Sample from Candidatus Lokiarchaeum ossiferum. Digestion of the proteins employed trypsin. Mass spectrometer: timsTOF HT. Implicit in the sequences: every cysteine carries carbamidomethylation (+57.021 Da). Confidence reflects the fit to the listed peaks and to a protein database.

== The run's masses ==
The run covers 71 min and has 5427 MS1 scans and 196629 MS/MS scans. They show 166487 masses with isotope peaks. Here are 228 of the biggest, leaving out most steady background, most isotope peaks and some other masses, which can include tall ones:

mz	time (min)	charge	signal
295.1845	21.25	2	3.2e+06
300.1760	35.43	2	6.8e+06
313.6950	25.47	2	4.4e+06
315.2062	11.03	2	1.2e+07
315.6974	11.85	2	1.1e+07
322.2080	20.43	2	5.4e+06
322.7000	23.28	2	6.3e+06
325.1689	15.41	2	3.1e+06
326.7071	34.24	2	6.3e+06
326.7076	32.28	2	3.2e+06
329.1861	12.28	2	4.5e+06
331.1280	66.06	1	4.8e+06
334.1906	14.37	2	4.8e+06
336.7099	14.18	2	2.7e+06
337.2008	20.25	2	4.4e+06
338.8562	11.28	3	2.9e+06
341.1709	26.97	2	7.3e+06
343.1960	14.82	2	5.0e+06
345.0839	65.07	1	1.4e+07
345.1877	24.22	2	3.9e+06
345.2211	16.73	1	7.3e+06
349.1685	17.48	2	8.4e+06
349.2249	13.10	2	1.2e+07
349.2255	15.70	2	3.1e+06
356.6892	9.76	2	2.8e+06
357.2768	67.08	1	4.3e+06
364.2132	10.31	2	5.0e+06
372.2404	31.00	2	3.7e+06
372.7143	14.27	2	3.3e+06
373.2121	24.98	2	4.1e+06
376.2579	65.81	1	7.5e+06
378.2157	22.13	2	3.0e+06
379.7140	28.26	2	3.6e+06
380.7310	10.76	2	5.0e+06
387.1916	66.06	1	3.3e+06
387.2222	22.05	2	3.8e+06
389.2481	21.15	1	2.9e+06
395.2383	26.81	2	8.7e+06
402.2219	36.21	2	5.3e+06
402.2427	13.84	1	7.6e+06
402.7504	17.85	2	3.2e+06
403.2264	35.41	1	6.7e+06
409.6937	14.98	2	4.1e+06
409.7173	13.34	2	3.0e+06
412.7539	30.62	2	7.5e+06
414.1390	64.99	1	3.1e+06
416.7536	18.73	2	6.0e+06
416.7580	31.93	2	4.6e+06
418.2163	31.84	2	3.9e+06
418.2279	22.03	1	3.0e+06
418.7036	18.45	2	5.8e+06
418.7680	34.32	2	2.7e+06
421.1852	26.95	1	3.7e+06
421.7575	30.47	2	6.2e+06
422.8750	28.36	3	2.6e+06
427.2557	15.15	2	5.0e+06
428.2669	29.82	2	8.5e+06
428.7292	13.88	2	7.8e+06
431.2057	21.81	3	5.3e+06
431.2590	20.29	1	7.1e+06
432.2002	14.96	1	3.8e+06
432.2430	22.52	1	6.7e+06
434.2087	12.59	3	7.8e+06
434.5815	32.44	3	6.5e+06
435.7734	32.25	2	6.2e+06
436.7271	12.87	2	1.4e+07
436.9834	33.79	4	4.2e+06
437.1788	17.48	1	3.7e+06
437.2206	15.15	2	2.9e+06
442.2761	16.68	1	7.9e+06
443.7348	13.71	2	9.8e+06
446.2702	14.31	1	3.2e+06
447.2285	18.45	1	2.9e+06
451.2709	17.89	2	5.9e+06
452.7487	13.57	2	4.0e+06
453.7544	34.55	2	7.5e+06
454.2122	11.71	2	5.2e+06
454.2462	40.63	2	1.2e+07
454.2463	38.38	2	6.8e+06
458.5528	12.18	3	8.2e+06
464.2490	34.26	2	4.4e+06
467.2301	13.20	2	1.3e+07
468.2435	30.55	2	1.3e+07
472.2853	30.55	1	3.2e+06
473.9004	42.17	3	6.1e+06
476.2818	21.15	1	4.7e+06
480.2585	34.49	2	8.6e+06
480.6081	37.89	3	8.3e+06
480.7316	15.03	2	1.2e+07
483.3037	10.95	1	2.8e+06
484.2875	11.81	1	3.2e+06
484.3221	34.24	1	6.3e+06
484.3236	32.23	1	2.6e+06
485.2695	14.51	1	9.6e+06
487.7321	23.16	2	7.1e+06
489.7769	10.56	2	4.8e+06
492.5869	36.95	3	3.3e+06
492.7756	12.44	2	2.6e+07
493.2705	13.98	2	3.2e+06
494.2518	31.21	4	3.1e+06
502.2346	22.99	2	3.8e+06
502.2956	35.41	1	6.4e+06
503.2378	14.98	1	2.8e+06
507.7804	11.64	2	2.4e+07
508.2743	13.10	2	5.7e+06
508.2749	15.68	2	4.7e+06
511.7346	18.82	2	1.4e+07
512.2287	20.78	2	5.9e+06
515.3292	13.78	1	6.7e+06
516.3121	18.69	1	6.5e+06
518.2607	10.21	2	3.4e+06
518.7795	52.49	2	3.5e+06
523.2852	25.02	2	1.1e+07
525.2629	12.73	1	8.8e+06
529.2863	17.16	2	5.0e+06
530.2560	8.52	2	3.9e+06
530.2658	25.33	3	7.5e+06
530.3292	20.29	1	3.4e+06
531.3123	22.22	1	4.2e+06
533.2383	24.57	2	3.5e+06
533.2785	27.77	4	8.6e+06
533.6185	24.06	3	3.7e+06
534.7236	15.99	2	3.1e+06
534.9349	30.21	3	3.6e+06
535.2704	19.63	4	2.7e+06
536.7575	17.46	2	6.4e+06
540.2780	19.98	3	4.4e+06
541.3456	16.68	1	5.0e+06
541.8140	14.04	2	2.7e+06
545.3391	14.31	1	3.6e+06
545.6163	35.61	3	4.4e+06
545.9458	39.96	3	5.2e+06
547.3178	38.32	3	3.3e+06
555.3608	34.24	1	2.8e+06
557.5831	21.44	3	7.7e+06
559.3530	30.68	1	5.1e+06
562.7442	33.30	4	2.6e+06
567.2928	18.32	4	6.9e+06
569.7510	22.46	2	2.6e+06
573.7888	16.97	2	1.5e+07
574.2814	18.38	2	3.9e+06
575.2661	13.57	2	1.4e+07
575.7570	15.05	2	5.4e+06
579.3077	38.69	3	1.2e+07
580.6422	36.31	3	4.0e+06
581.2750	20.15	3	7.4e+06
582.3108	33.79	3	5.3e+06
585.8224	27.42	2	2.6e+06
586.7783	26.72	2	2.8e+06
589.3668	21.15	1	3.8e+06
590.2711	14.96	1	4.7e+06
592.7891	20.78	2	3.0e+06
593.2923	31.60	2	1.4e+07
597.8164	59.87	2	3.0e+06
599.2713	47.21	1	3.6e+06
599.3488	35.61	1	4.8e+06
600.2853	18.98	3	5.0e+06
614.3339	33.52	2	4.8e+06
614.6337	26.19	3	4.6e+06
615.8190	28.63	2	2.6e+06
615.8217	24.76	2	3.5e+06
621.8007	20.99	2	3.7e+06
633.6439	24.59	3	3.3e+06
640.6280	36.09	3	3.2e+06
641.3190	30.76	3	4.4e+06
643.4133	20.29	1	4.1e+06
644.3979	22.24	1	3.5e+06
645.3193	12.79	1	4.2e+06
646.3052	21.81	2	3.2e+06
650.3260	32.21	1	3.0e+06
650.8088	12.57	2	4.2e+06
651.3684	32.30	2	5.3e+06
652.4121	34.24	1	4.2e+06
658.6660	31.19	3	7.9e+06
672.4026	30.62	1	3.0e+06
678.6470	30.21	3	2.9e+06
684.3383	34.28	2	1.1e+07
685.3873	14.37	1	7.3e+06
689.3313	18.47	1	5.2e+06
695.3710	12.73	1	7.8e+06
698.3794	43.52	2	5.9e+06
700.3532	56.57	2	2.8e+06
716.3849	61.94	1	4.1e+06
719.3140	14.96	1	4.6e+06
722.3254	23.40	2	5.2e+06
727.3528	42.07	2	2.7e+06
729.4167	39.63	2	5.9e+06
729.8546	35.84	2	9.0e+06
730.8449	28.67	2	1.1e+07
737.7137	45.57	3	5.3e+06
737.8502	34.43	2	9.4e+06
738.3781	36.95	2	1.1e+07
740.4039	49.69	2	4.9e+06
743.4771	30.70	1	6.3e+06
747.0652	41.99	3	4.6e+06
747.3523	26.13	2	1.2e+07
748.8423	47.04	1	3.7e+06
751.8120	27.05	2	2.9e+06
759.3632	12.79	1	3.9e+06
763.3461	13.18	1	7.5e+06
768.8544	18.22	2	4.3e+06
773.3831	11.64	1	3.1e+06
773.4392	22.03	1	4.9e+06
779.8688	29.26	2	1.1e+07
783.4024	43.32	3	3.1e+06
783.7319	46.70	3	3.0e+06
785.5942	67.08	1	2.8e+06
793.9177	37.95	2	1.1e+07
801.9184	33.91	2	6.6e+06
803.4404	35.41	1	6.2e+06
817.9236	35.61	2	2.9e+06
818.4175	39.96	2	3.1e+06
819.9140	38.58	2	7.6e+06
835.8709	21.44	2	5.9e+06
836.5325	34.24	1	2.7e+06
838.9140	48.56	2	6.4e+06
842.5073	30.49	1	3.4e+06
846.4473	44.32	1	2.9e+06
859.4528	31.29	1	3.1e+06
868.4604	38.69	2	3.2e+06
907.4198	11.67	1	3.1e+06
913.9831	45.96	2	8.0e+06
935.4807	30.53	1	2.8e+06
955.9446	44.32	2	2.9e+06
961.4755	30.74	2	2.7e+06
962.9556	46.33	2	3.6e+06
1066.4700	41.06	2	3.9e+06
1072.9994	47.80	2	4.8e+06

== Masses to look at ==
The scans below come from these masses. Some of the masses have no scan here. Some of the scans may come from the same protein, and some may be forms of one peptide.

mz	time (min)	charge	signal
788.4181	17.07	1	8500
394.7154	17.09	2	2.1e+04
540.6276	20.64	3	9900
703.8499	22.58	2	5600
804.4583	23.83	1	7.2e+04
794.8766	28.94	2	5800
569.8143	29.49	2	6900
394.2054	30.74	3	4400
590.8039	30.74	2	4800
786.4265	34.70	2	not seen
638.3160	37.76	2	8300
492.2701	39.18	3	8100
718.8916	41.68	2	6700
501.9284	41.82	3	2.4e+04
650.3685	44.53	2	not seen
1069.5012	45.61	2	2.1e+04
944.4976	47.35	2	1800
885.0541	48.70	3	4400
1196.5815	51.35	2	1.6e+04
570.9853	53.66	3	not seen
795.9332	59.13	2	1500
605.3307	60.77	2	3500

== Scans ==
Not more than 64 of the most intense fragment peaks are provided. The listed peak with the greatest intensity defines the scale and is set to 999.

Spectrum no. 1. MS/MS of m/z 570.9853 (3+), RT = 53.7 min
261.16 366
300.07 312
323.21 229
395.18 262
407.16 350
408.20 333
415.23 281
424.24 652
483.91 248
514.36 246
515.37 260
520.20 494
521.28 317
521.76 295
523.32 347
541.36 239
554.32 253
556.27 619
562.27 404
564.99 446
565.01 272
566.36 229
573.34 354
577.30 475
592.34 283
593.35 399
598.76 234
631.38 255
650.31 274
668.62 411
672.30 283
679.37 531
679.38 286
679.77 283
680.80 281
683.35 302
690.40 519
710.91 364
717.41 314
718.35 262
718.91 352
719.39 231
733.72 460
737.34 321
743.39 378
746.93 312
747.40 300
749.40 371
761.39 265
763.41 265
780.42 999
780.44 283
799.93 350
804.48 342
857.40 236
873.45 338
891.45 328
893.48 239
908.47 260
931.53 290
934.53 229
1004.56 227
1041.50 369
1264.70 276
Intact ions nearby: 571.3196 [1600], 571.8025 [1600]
Ion assignments: 261.16 = y2+, 564.99 = parent-H2O+++, 592.34 = y5+, 679.38 = y6+, 690.40 = b6+, 717.41 = b13-NH3++, 763.41 = y7-NH3+, 780.42 = y7+, 891.45 = y8-NH3+, 908.47 = y8+, 931.53 = b8+, 1004.56 = y9-NH3+, 1264.70 = y11-NH3+
Matches:
1. FKPGLFLQTSAFLNK | 90%
Source protein: Myo-inositol 2-dehydrogenase (NEF87_004343, A0ABY6HX08)

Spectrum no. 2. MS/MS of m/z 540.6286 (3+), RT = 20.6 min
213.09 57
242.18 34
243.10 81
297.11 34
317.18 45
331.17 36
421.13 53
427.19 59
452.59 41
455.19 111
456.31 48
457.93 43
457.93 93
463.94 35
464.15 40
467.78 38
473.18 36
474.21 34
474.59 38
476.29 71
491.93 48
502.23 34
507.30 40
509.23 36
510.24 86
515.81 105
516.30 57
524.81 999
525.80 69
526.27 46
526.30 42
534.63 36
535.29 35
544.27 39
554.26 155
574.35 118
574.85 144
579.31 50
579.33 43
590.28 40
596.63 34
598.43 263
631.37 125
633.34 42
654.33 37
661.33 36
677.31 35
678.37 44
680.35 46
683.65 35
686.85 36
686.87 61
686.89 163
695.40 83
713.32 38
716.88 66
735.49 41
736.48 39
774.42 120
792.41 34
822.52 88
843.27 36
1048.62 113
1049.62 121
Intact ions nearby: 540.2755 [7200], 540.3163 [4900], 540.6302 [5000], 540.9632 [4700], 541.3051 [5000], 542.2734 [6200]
Ion assignments: 213.09 = b2-H2O+, 331.17 = a3+, 455.19 = b4-H2O+, 467.78 = y8-NH3++, 476.29 = y8++, 515.81 = y9-H2O++, 516.30 = y9-NH3++, 524.81 = y9++, 534.63 = parent-H2O+++, 554.26 = b5-H2O+, 574.35 = y10++, 574.85 = y10++ iso1, 598.43 = y5+, 631.37 = y11++, 661.33 = PESHPI internal, 686.89 = y12-NH3++, 695.40 = y12++, 735.49 = y6+, 822.52 = y7+, 1048.62 = y9+, 1049.62 = y9+ iso1
Matches:
1. ETQNVPESHPIIKK | 99%
Source protein: Serine/threonine-protein kinase PknD (NEF87_001219, A0ABY6HN43)

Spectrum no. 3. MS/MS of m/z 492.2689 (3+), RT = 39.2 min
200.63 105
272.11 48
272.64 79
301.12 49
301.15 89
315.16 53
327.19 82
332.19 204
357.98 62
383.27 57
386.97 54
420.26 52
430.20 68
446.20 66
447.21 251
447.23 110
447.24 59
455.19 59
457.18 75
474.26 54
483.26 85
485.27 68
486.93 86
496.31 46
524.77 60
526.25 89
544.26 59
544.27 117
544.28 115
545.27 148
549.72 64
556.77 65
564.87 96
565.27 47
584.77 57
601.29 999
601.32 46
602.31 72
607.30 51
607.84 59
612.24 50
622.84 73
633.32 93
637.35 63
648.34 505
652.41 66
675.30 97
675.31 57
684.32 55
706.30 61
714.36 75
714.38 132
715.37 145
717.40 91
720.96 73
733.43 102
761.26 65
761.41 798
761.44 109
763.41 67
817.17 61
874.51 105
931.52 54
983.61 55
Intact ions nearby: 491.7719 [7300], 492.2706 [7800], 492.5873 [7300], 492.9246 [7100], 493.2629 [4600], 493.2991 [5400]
Ion assignments: 272.64 = y6++, 301.15 = y7++, 315.16 = b3+, 332.19 = y4+, 430.20 = y5-NH3+, 447.21 = y5+, 544.27 = y6+, 601.29 = y7+, 648.34 = b6+, 714.38 = y8+, 761.41 = b7+, 874.51 = b8+, 931.52 = b9+
Matches:
1. KGEIYGLLGPN(+0.98)GAGK | 98%
Source protein: Trehalose/maltose import ATP-binding protein MalK (NEF87_000752, A0ABY6HQ13)

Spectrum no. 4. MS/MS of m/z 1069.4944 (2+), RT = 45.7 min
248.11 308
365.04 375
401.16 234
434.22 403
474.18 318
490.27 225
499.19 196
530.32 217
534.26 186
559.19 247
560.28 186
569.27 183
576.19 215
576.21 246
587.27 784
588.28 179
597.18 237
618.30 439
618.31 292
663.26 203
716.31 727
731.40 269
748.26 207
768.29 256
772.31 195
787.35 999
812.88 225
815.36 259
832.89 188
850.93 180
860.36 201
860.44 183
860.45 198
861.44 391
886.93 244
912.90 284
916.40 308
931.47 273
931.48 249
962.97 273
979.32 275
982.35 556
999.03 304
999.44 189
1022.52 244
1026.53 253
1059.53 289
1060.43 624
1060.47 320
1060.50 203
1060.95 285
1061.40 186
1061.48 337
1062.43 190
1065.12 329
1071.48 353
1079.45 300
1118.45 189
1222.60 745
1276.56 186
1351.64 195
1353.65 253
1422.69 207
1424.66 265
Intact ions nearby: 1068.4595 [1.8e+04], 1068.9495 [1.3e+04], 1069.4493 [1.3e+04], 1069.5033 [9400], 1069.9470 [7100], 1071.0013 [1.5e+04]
Ion assignments: 474.18 = b4+, 569.27 = b5-H2O+, 587.27 = b5+, 618.31 = y6+, 716.31 = b6+, 731.40 = y7+, 787.35 = b7+, 832.89 = y15++, 860.44 = y8+, 916.40 = b8+, 931.47 = y9+, 1059.53 = y10+, 1060.50 = parent-H2O++, 1062.43 = b9-NH3+, 1079.45 = b9+, 1222.60 = y11+, 1351.64 = y12+, 1422.69 = y13+
Matches:
1. SQEEIEAEYQAELEAAEAK | 99%
Source protein: Uncharacterized protein (NEF87_002620, A0ABY6HS47)

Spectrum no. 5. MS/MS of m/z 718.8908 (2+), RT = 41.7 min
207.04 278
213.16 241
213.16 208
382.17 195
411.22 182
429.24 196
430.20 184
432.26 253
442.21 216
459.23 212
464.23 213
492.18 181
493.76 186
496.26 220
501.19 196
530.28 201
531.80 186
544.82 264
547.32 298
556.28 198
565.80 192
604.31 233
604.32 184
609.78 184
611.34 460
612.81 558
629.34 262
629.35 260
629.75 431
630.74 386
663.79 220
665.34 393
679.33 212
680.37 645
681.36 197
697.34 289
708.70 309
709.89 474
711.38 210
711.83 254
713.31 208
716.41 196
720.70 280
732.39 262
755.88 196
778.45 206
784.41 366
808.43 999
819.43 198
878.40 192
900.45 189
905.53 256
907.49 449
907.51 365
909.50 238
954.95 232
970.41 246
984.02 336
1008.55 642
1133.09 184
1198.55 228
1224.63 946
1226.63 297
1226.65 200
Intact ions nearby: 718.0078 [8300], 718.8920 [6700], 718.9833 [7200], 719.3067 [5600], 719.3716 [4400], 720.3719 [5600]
Ion assignments: 213.16 = b2+, 411.22 = b4-H2O+, 429.24 = b4+, 432.26 = y4+, 496.26 = y9-NH3++, 530.28 = b5+, 604.31 = y11-NH3++, 611.34 = b6-H2O+, 612.81 = y11++, 629.35 = b6+, 680.37 = y6+, 709.89 = parent-H2O++, 808.43 = y7+, 907.49 = y8+, 1008.55 = y9+, 1224.63 = y11+
Matches:
1. IVSETVQTFGSLR | 99%
Source protein: 3-phenylpropionate-dihydrodiol/cinnamic acid-dihydrodiol dehydrogenase (NEF87_003831, A0ABY6HVJ1)

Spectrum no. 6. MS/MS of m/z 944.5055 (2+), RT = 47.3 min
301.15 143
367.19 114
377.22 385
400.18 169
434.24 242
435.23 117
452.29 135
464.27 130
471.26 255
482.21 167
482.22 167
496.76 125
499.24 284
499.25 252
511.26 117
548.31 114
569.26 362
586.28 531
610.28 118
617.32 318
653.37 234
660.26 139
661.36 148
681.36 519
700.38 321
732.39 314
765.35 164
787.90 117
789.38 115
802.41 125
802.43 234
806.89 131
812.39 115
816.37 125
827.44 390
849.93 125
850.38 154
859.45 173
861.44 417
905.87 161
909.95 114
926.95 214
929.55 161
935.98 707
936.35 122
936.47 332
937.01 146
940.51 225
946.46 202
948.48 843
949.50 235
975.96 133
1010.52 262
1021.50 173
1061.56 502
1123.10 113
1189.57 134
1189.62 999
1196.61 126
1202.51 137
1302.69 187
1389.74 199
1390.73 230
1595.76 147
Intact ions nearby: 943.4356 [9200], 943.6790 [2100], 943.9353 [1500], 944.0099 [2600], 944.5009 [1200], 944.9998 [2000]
Ion assignments: 377.22 = y3+, 400.18 = b4+, 434.24 = y4+, 471.26 = a5+, 482.22 = b5-NH3+, 499.25 = b5+, 569.26 = b6-NH3+, 586.28 = b6+, 661.36 = y6+, 681.36 = b7-H2O+, 732.39 = y7+, 827.44 = b8+, 859.45 = y16++, 861.44 = y8+, 935.98 = parent-NH3++, 940.51 = b9+, 948.48 = y9+, 1010.52 = b10-NH3+, 1061.56 = y10+, 1189.62 = y11+, 1302.69 = y12+, 1389.74 = y13+, 1390.73 = y13+ iso1
Matches:
1. GLDNVSIQLSEANLGTTR | 90%
Source protein: Serine/threonine-protein kinase PknD (NEF87_001219, A0ABY6HN43)

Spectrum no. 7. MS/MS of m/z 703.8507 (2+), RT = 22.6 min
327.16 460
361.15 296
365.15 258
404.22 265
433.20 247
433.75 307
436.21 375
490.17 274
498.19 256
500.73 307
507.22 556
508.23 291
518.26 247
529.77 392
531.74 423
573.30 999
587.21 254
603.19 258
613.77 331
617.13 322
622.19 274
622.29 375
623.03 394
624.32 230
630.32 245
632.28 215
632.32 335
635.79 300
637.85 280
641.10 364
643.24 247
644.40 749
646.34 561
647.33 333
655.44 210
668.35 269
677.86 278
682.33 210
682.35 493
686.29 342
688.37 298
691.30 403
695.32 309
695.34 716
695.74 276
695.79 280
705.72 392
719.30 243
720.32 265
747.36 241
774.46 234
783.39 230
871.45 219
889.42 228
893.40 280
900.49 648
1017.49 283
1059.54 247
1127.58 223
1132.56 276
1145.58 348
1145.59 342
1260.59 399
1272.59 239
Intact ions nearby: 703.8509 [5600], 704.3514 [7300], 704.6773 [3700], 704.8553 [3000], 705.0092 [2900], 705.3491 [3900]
Ion assignments: 436.21 = b8-H2O++, 500.73 = b9-H2O++, 507.22 = b5+, 529.77 = y9++, 573.30 = y10++, 622.29 = b11-NH3++, 630.32 = y11++, 647.33 = y5+, 695.34 = parent-NH3++, 889.42 = b8+, 900.49 = y7+, 1127.58 = y10-H2O+, 1145.58 = y10+, 1260.59 = b11+
Matches:
1. FNSGTPREEIEK | 98%
Source protein: Uncharacterized protein (NEF87_002620, A0ABY6HS47)

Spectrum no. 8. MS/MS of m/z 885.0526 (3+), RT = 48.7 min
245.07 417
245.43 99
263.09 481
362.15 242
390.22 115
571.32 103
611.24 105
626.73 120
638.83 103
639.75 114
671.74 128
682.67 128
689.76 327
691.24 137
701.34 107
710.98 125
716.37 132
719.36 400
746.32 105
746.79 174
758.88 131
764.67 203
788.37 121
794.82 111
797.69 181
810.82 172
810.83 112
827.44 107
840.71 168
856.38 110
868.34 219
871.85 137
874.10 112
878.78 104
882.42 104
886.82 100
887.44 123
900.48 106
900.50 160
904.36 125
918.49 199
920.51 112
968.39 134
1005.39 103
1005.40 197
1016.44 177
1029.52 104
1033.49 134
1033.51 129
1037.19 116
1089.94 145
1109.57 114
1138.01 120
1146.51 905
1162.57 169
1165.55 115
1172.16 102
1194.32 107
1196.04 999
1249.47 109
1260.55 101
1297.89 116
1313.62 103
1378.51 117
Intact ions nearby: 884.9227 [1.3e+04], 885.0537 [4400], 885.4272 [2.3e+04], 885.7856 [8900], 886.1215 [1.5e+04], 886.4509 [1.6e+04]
Ion assignments: 245.07 = y2-H2O+, 263.09 = y2+, 362.15 = y3+, 689.76 = b12++, 701.34 = y6-H2O+, 719.36 = y6+, 810.83 = b14++, 868.34 = b15++, 900.48 = y8-H2O+, 918.49 = y8+, 1005.40 = b9+, 1016.44 = b18++, 1033.51 = y9+, 1138.01 = b20-NH3++, 1146.51 = b20++, 1162.57 = y10+, 1196.04 = b21++, 1249.47 = b11+, 1260.55 = b22++, 1378.51 = b12+
Matches:
1. SEDSDKEDVDEEIEDAKPFLVED | 99%
Source protein: Uncharacterized protein (NEF87_002620, A0ABY6HS47)

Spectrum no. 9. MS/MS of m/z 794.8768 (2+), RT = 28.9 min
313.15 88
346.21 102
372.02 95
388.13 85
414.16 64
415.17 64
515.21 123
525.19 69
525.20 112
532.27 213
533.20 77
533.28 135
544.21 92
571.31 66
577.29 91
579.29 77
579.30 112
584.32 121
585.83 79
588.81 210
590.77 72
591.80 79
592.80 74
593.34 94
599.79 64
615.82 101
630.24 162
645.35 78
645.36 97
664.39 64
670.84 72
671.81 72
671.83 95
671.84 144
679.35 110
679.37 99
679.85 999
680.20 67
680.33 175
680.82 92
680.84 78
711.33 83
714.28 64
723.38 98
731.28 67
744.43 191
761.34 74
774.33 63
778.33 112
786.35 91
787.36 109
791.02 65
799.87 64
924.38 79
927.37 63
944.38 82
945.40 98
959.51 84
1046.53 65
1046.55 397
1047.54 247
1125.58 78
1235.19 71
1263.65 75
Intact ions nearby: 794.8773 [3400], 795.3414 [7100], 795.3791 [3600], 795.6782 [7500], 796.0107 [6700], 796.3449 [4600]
Ion assignments: 313.15 = PSQ internal, 346.21 = y3+, 525.19 = b5-H2O+, 532.27 = y5+, 579.29 = y11-NH3++, 630.24 = b6+, 645.36 = y6+, 670.84 = y13-H2O++, 679.85 = y13++, 731.28 = b7+, 744.43 = y7+, 786.35 = parent-NH3++, 927.37 = b9-NH3+, 944.38 = b9+, 959.51 = y9+, 1046.55 = y10+
Matches:
1. DDPSQSTNVLGEAQK | 75%

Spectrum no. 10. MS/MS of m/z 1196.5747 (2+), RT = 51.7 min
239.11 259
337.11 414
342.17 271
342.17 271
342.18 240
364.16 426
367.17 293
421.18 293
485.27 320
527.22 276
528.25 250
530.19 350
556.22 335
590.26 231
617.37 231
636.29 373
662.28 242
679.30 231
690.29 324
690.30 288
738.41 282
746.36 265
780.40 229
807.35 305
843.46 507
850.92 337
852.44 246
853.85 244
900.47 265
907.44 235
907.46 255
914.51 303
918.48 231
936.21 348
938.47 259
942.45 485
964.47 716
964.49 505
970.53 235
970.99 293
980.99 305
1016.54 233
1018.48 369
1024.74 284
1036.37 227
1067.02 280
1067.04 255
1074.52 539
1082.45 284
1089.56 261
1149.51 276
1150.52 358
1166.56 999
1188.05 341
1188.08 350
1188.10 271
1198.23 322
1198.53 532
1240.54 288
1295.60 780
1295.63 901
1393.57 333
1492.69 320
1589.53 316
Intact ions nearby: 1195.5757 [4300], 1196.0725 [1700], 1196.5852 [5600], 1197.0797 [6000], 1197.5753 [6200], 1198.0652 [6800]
Ion assignments: none made
Matches: no peptide assigned

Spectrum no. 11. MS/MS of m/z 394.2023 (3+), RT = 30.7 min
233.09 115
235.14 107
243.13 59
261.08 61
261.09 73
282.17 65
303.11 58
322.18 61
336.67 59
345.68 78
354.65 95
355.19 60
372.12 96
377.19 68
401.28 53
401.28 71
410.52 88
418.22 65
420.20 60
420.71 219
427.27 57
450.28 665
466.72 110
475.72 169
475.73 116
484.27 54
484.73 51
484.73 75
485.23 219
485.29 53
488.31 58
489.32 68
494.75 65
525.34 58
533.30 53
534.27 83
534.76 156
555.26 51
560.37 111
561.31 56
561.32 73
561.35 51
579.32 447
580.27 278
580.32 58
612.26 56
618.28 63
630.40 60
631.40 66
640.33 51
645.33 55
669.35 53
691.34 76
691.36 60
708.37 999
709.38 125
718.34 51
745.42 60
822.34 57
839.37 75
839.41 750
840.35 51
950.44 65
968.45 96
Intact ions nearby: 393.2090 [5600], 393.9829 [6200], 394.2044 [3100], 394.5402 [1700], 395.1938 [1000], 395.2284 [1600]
Ion assignments: 345.68 = y5-H2O++, 420.20 = y6++, 450.28 = y3+, 475.73 = y7-H2O++, 484.73 = y7++, 534.27 = y8++, 561.32 = y4-H2O+, 579.32 = y4+, 691.34 = y5-NH3+, 708.37 = y5+, 839.41 = y6+, 950.44 = y7-H2O+, 968.45 = y7+
Matches:
1. LVEMEEFRK | 99%
Source protein: Vitamin B12 import ATP-binding protein BtuD (NEF87_003912, A0ABY6HVS8)

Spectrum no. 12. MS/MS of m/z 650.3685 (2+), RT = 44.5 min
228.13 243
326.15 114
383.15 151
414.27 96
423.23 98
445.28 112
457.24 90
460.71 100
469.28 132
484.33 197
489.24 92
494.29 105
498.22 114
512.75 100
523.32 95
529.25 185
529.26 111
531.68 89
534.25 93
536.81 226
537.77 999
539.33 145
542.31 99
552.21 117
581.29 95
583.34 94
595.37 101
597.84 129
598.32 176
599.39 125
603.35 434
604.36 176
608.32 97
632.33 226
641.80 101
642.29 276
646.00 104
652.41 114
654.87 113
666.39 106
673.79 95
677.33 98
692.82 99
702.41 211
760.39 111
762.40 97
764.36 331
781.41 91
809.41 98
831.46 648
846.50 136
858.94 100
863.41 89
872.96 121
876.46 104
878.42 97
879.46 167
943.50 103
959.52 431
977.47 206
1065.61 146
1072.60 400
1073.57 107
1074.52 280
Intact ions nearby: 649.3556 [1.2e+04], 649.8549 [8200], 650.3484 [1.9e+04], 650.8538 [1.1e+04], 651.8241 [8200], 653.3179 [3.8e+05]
Ion assignments: 228.13 = b2+, 445.28 = y5+, 469.28 = b4+, 536.81 = y11++, 581.29 = b5-NH3+, 598.32 = b5+, 603.35 = y7+, 702.41 = y8+, 831.46 = y9+, 959.52 = y10+, 1072.60 = y11+
Matches:
1. NILQEVGTAGGIK | 99%
Source protein: Translation initiation factor 2 subunit beta (NEF87_002661, A0ABY6HS89)

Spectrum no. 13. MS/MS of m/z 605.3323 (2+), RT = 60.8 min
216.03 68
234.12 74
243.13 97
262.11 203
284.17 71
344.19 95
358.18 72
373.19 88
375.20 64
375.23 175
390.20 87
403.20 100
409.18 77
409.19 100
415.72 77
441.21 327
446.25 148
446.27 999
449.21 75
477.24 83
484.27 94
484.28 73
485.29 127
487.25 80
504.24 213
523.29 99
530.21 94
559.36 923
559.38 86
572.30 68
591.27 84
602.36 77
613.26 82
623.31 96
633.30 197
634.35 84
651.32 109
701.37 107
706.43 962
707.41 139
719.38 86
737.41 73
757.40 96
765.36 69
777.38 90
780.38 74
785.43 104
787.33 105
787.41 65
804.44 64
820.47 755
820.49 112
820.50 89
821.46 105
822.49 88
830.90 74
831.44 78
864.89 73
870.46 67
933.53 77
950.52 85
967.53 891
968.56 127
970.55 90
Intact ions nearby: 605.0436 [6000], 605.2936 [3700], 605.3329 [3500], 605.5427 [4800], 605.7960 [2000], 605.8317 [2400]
Ion assignments: 243.13 = b2+, 375.23 = y3+, 390.20 = b3+, 409.19 = FNF internal, 446.27 = y4+, 484.27 = y8++, 504.24 = b4+, 559.36 = y5+, 633.30 = b5-H2O+, 651.32 = b5+, 706.43 = y6+, 820.47 = y7+, 950.52 = y8-NH3+, 967.53 = y8+
Matches:
1. ELFNFIASIR | 99%
Source protein: Trehalose/maltose import ATP-binding protein MalK (NEF87_000752, A0ABY6HQ13)

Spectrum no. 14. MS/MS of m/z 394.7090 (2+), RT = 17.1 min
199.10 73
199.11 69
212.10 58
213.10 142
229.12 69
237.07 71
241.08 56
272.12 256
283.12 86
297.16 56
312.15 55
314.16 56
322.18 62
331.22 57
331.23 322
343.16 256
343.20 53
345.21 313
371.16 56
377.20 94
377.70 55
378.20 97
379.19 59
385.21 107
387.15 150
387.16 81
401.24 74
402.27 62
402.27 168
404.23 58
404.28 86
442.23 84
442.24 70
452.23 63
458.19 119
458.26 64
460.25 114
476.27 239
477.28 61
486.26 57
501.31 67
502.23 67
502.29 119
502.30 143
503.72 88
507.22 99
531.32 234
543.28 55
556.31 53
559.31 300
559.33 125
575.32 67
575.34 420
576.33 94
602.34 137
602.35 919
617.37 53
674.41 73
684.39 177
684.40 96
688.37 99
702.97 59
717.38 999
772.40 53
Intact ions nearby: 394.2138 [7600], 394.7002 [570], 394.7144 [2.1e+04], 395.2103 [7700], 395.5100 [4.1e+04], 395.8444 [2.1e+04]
Ion assignments: 331.23 = y3+, 385.21 = EAAI internal, 387.15 = b4+, 387.16 = DAEA internal, 402.27 = y4+, 458.19 = b5+, 531.32 = y5+, 602.35 = y6+, 717.38 = y7+
Matches:
1. ADAEAAIK | 98%
Source protein: Uncharacterized protein (NEF87_002620, A0ABY6HS47)

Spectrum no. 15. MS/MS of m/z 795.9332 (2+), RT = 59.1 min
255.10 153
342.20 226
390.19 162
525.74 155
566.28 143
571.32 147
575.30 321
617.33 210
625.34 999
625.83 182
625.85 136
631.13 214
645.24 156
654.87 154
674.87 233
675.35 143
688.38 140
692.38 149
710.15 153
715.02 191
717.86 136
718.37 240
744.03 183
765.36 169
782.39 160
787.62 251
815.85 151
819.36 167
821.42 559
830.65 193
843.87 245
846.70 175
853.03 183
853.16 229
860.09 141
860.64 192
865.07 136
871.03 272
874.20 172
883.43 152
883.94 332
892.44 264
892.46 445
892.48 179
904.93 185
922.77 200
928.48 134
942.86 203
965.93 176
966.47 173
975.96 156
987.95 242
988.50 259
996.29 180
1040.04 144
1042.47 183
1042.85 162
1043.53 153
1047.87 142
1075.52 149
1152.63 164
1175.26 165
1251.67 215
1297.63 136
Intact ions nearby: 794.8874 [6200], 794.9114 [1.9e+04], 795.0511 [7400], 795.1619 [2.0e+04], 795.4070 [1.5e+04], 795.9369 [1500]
Ion assignments: 342.20 = b3+, 625.34 = y11++, 674.87 = y12++, 821.42 = y7+, 892.46 = y8+, 988.50 = y9-NH3+, 1152.63 = b11+
Matches:
1. IEVPFLAPDGITYR | 90%
Source protein: Serine/threonine-protein kinase PknD (NEF87_001219, A0ABY6HN43)

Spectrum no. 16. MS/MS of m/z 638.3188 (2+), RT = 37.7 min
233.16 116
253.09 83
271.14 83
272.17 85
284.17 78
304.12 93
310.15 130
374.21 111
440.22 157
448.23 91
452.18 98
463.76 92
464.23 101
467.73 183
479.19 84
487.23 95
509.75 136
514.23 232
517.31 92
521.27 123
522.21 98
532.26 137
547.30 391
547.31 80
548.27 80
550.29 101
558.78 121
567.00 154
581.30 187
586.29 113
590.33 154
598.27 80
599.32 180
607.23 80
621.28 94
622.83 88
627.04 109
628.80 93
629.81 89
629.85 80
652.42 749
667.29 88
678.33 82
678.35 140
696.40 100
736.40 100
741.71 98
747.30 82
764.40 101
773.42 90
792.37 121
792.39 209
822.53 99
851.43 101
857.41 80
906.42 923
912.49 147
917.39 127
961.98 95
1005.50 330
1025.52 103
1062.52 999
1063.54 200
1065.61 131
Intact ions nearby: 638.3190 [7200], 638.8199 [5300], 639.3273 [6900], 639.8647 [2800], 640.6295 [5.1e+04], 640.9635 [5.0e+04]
Ion assignments: 271.14 = b3+, 272.17 = y2+, 547.30 = y4+, 581.30 = y10++, 629.81 = parent-NH3++, 678.35 = y5+, 792.39 = y6+, 906.42 = y7+, 1005.50 = y8+, 1062.52 = y9+
Matches:
1. NVGVNNMFQPR | 99%
Source protein: Serine/threonine-protein kinase PknD (NEF87_001219, A0ABY6HN43)

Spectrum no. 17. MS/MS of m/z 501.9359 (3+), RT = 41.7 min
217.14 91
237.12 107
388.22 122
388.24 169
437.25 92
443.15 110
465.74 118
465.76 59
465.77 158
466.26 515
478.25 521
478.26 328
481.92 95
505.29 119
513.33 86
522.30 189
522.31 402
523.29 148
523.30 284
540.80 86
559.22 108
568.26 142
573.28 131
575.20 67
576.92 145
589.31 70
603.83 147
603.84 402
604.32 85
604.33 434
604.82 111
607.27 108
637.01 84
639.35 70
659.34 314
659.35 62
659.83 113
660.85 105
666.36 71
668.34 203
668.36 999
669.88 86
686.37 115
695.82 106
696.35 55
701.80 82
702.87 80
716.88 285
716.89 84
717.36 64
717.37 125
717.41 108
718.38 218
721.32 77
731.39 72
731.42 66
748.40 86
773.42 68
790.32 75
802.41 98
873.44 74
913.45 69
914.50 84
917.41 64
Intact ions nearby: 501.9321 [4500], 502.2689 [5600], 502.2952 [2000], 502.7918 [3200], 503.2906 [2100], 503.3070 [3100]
Ion assignments: none made
Matches: not identified

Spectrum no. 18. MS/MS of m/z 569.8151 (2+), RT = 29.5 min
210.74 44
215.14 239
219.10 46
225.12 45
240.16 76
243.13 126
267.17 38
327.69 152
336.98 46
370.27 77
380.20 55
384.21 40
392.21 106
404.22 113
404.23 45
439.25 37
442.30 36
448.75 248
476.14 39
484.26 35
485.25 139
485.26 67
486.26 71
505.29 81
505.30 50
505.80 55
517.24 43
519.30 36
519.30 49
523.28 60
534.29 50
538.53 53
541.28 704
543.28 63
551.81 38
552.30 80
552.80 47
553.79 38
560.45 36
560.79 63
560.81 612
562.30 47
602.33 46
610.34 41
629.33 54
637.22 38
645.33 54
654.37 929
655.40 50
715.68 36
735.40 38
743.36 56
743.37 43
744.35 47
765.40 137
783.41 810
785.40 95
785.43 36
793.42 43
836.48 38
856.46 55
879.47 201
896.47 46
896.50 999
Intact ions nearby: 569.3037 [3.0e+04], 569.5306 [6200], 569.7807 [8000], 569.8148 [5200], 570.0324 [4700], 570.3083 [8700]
Ion assignments: 215.14 = a2+, 225.12 = b2-H2O+, 243.13 = b2+, 327.69 = y5++, 392.21 = y6++, 404.22 = y3+, 448.75 = y7++, 485.26 = b4+, 505.30 = y8++, 523.28 = y4-H2O+, 541.28 = y4+, 560.81 = parent-H2O++, 654.37 = y5+, 735.40 = b6+, 765.40 = y6-H2O+, 783.41 = y6+, 879.47 = y7-NH3+, 896.50 = y7+
Matches:
1. EILELHTQR | 99%
Source protein: Trehalose/maltose import ATP-binding protein MalK (NEF87_000752, A0ABY6HQ13)

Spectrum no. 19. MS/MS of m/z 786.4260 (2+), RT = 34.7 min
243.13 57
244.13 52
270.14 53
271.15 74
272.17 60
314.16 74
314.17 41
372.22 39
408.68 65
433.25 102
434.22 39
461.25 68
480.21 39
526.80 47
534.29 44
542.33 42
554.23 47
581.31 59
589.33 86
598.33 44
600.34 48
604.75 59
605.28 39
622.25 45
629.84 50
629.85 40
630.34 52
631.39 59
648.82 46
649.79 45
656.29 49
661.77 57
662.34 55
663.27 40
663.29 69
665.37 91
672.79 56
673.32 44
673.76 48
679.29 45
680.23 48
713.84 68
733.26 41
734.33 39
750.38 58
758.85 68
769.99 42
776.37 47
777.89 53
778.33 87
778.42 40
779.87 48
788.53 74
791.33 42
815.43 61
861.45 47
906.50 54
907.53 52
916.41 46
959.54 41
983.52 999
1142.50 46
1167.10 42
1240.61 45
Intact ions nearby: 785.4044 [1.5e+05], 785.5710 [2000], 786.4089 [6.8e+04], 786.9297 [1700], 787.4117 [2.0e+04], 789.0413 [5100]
Ion assignments: 243.13 = b2+, 314.17 = b3+, 433.25 = a4+, 461.25 = b4+, 589.33 = b5+, 629.84 = y11++, 665.37 = y12++, 815.43 = y7+, 983.52 = y9+
Matches:
1. LEAFKPAPTDEVVR | 90%
Source protein: Uncharacterized protein (NEF87_002620, A0ABY6HS47)

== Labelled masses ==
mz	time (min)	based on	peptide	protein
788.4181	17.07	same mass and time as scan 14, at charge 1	ADAEAAIK	Uncharacterized protein (A0ABY6HS47)
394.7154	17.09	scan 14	ADAEAAIK	Uncharacterized protein (A0ABY6HS47)
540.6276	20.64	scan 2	ETQNVPESHPIIKK	Serine/threonine-protein kinase PknD (A0ABY6HN43)
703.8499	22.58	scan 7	FNSGTPREEIEK	Uncharacterized protein (A0ABY6HS47)
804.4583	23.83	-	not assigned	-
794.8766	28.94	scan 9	DDPSQSTNVLGEAQK (uncertain)	-
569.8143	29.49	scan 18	EILELHTQR	Trehalose/maltose import ATP-binding protein MalK (A0ABY6HQ13)
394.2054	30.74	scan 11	LVEMEEFRK	Vitamin B12 import ATP-binding protein BtuD (A0ABY6HVS8)
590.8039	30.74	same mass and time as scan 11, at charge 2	LVEMEEFRK	Vitamin B12 import ATP-binding protein BtuD (A0ABY6HVS8)
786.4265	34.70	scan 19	LEAFKPAPTDEVVR	Uncharacterized protein (A0ABY6HS47)
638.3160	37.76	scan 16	NVGVNNMFQPR	Serine/threonine-protein kinase PknD (A0ABY6HN43)
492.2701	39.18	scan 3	KGEIYGLLGPN(+0.98)GAGK	Trehalose/maltose import ATP-binding protein MalK (A0ABY6HQ13)
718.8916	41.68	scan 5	IVSETVQTFGSLR	3-phenylpropionate-dihydrodiol/cinnamic acid-dihydrodiol dehydrogenase (A0ABY6HVJ1)
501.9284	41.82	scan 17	not assigned	-
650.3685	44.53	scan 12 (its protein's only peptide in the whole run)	NILQEVGTAGGIK	Translation initiation factor 2 subunit beta (A0ABY6HS89) (rests on one peptide)
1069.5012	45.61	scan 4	SQEEIEAEYQAELEAAEAK	Uncharacterized protein (A0ABY6HS47)
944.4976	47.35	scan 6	GLDNVSIQLSEANLGTTR	Serine/threonine-protein kinase PknD (A0ABY6HN43)
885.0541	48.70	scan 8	SEDSDKEDVDEEIEDAKPFLVED	Uncharacterized protein (A0ABY6HS47)
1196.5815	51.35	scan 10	not assigned	-
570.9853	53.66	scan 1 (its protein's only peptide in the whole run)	FKPGLFLQTSAFLNK	Myo-inositol 2-dehydrogenase (A0ABY6HX08) (rests on one peptide)
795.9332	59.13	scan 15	IEVPFLAPDGITYR	Serine/threonine-protein kinase PknD (A0ABY6HN43)
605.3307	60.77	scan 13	ELFNFIASIR	Trehalose/maltose import ATP-binding protein MalK (A0ABY6HQ13)

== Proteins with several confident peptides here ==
- Scans 2, 6, 15 and 16: 4 peptides of Serine/threonine-protein kinase PknD (NEF87_001219, A0ABY6HN43). These scans cover residues 140-153, 369-379 and 597-628 of its 640 residues.
- Scans 3, 13 and 18: 3 peptides of Trehalose/maltose import ATP-binding protein MalK (NEF87_000752, A0ABY6HQ13). These scans cover residues 32-46, 99-108 and 179-187 of its 268 residues.
- Scans 4, 7, 8, 14 and 19: 5 peptides of Uncharacterized protein (NEF87_002620, A0ABY6HS47). These scans cover residues 40-51, 79-105, 195-208 and 252-274 of its 274 residues.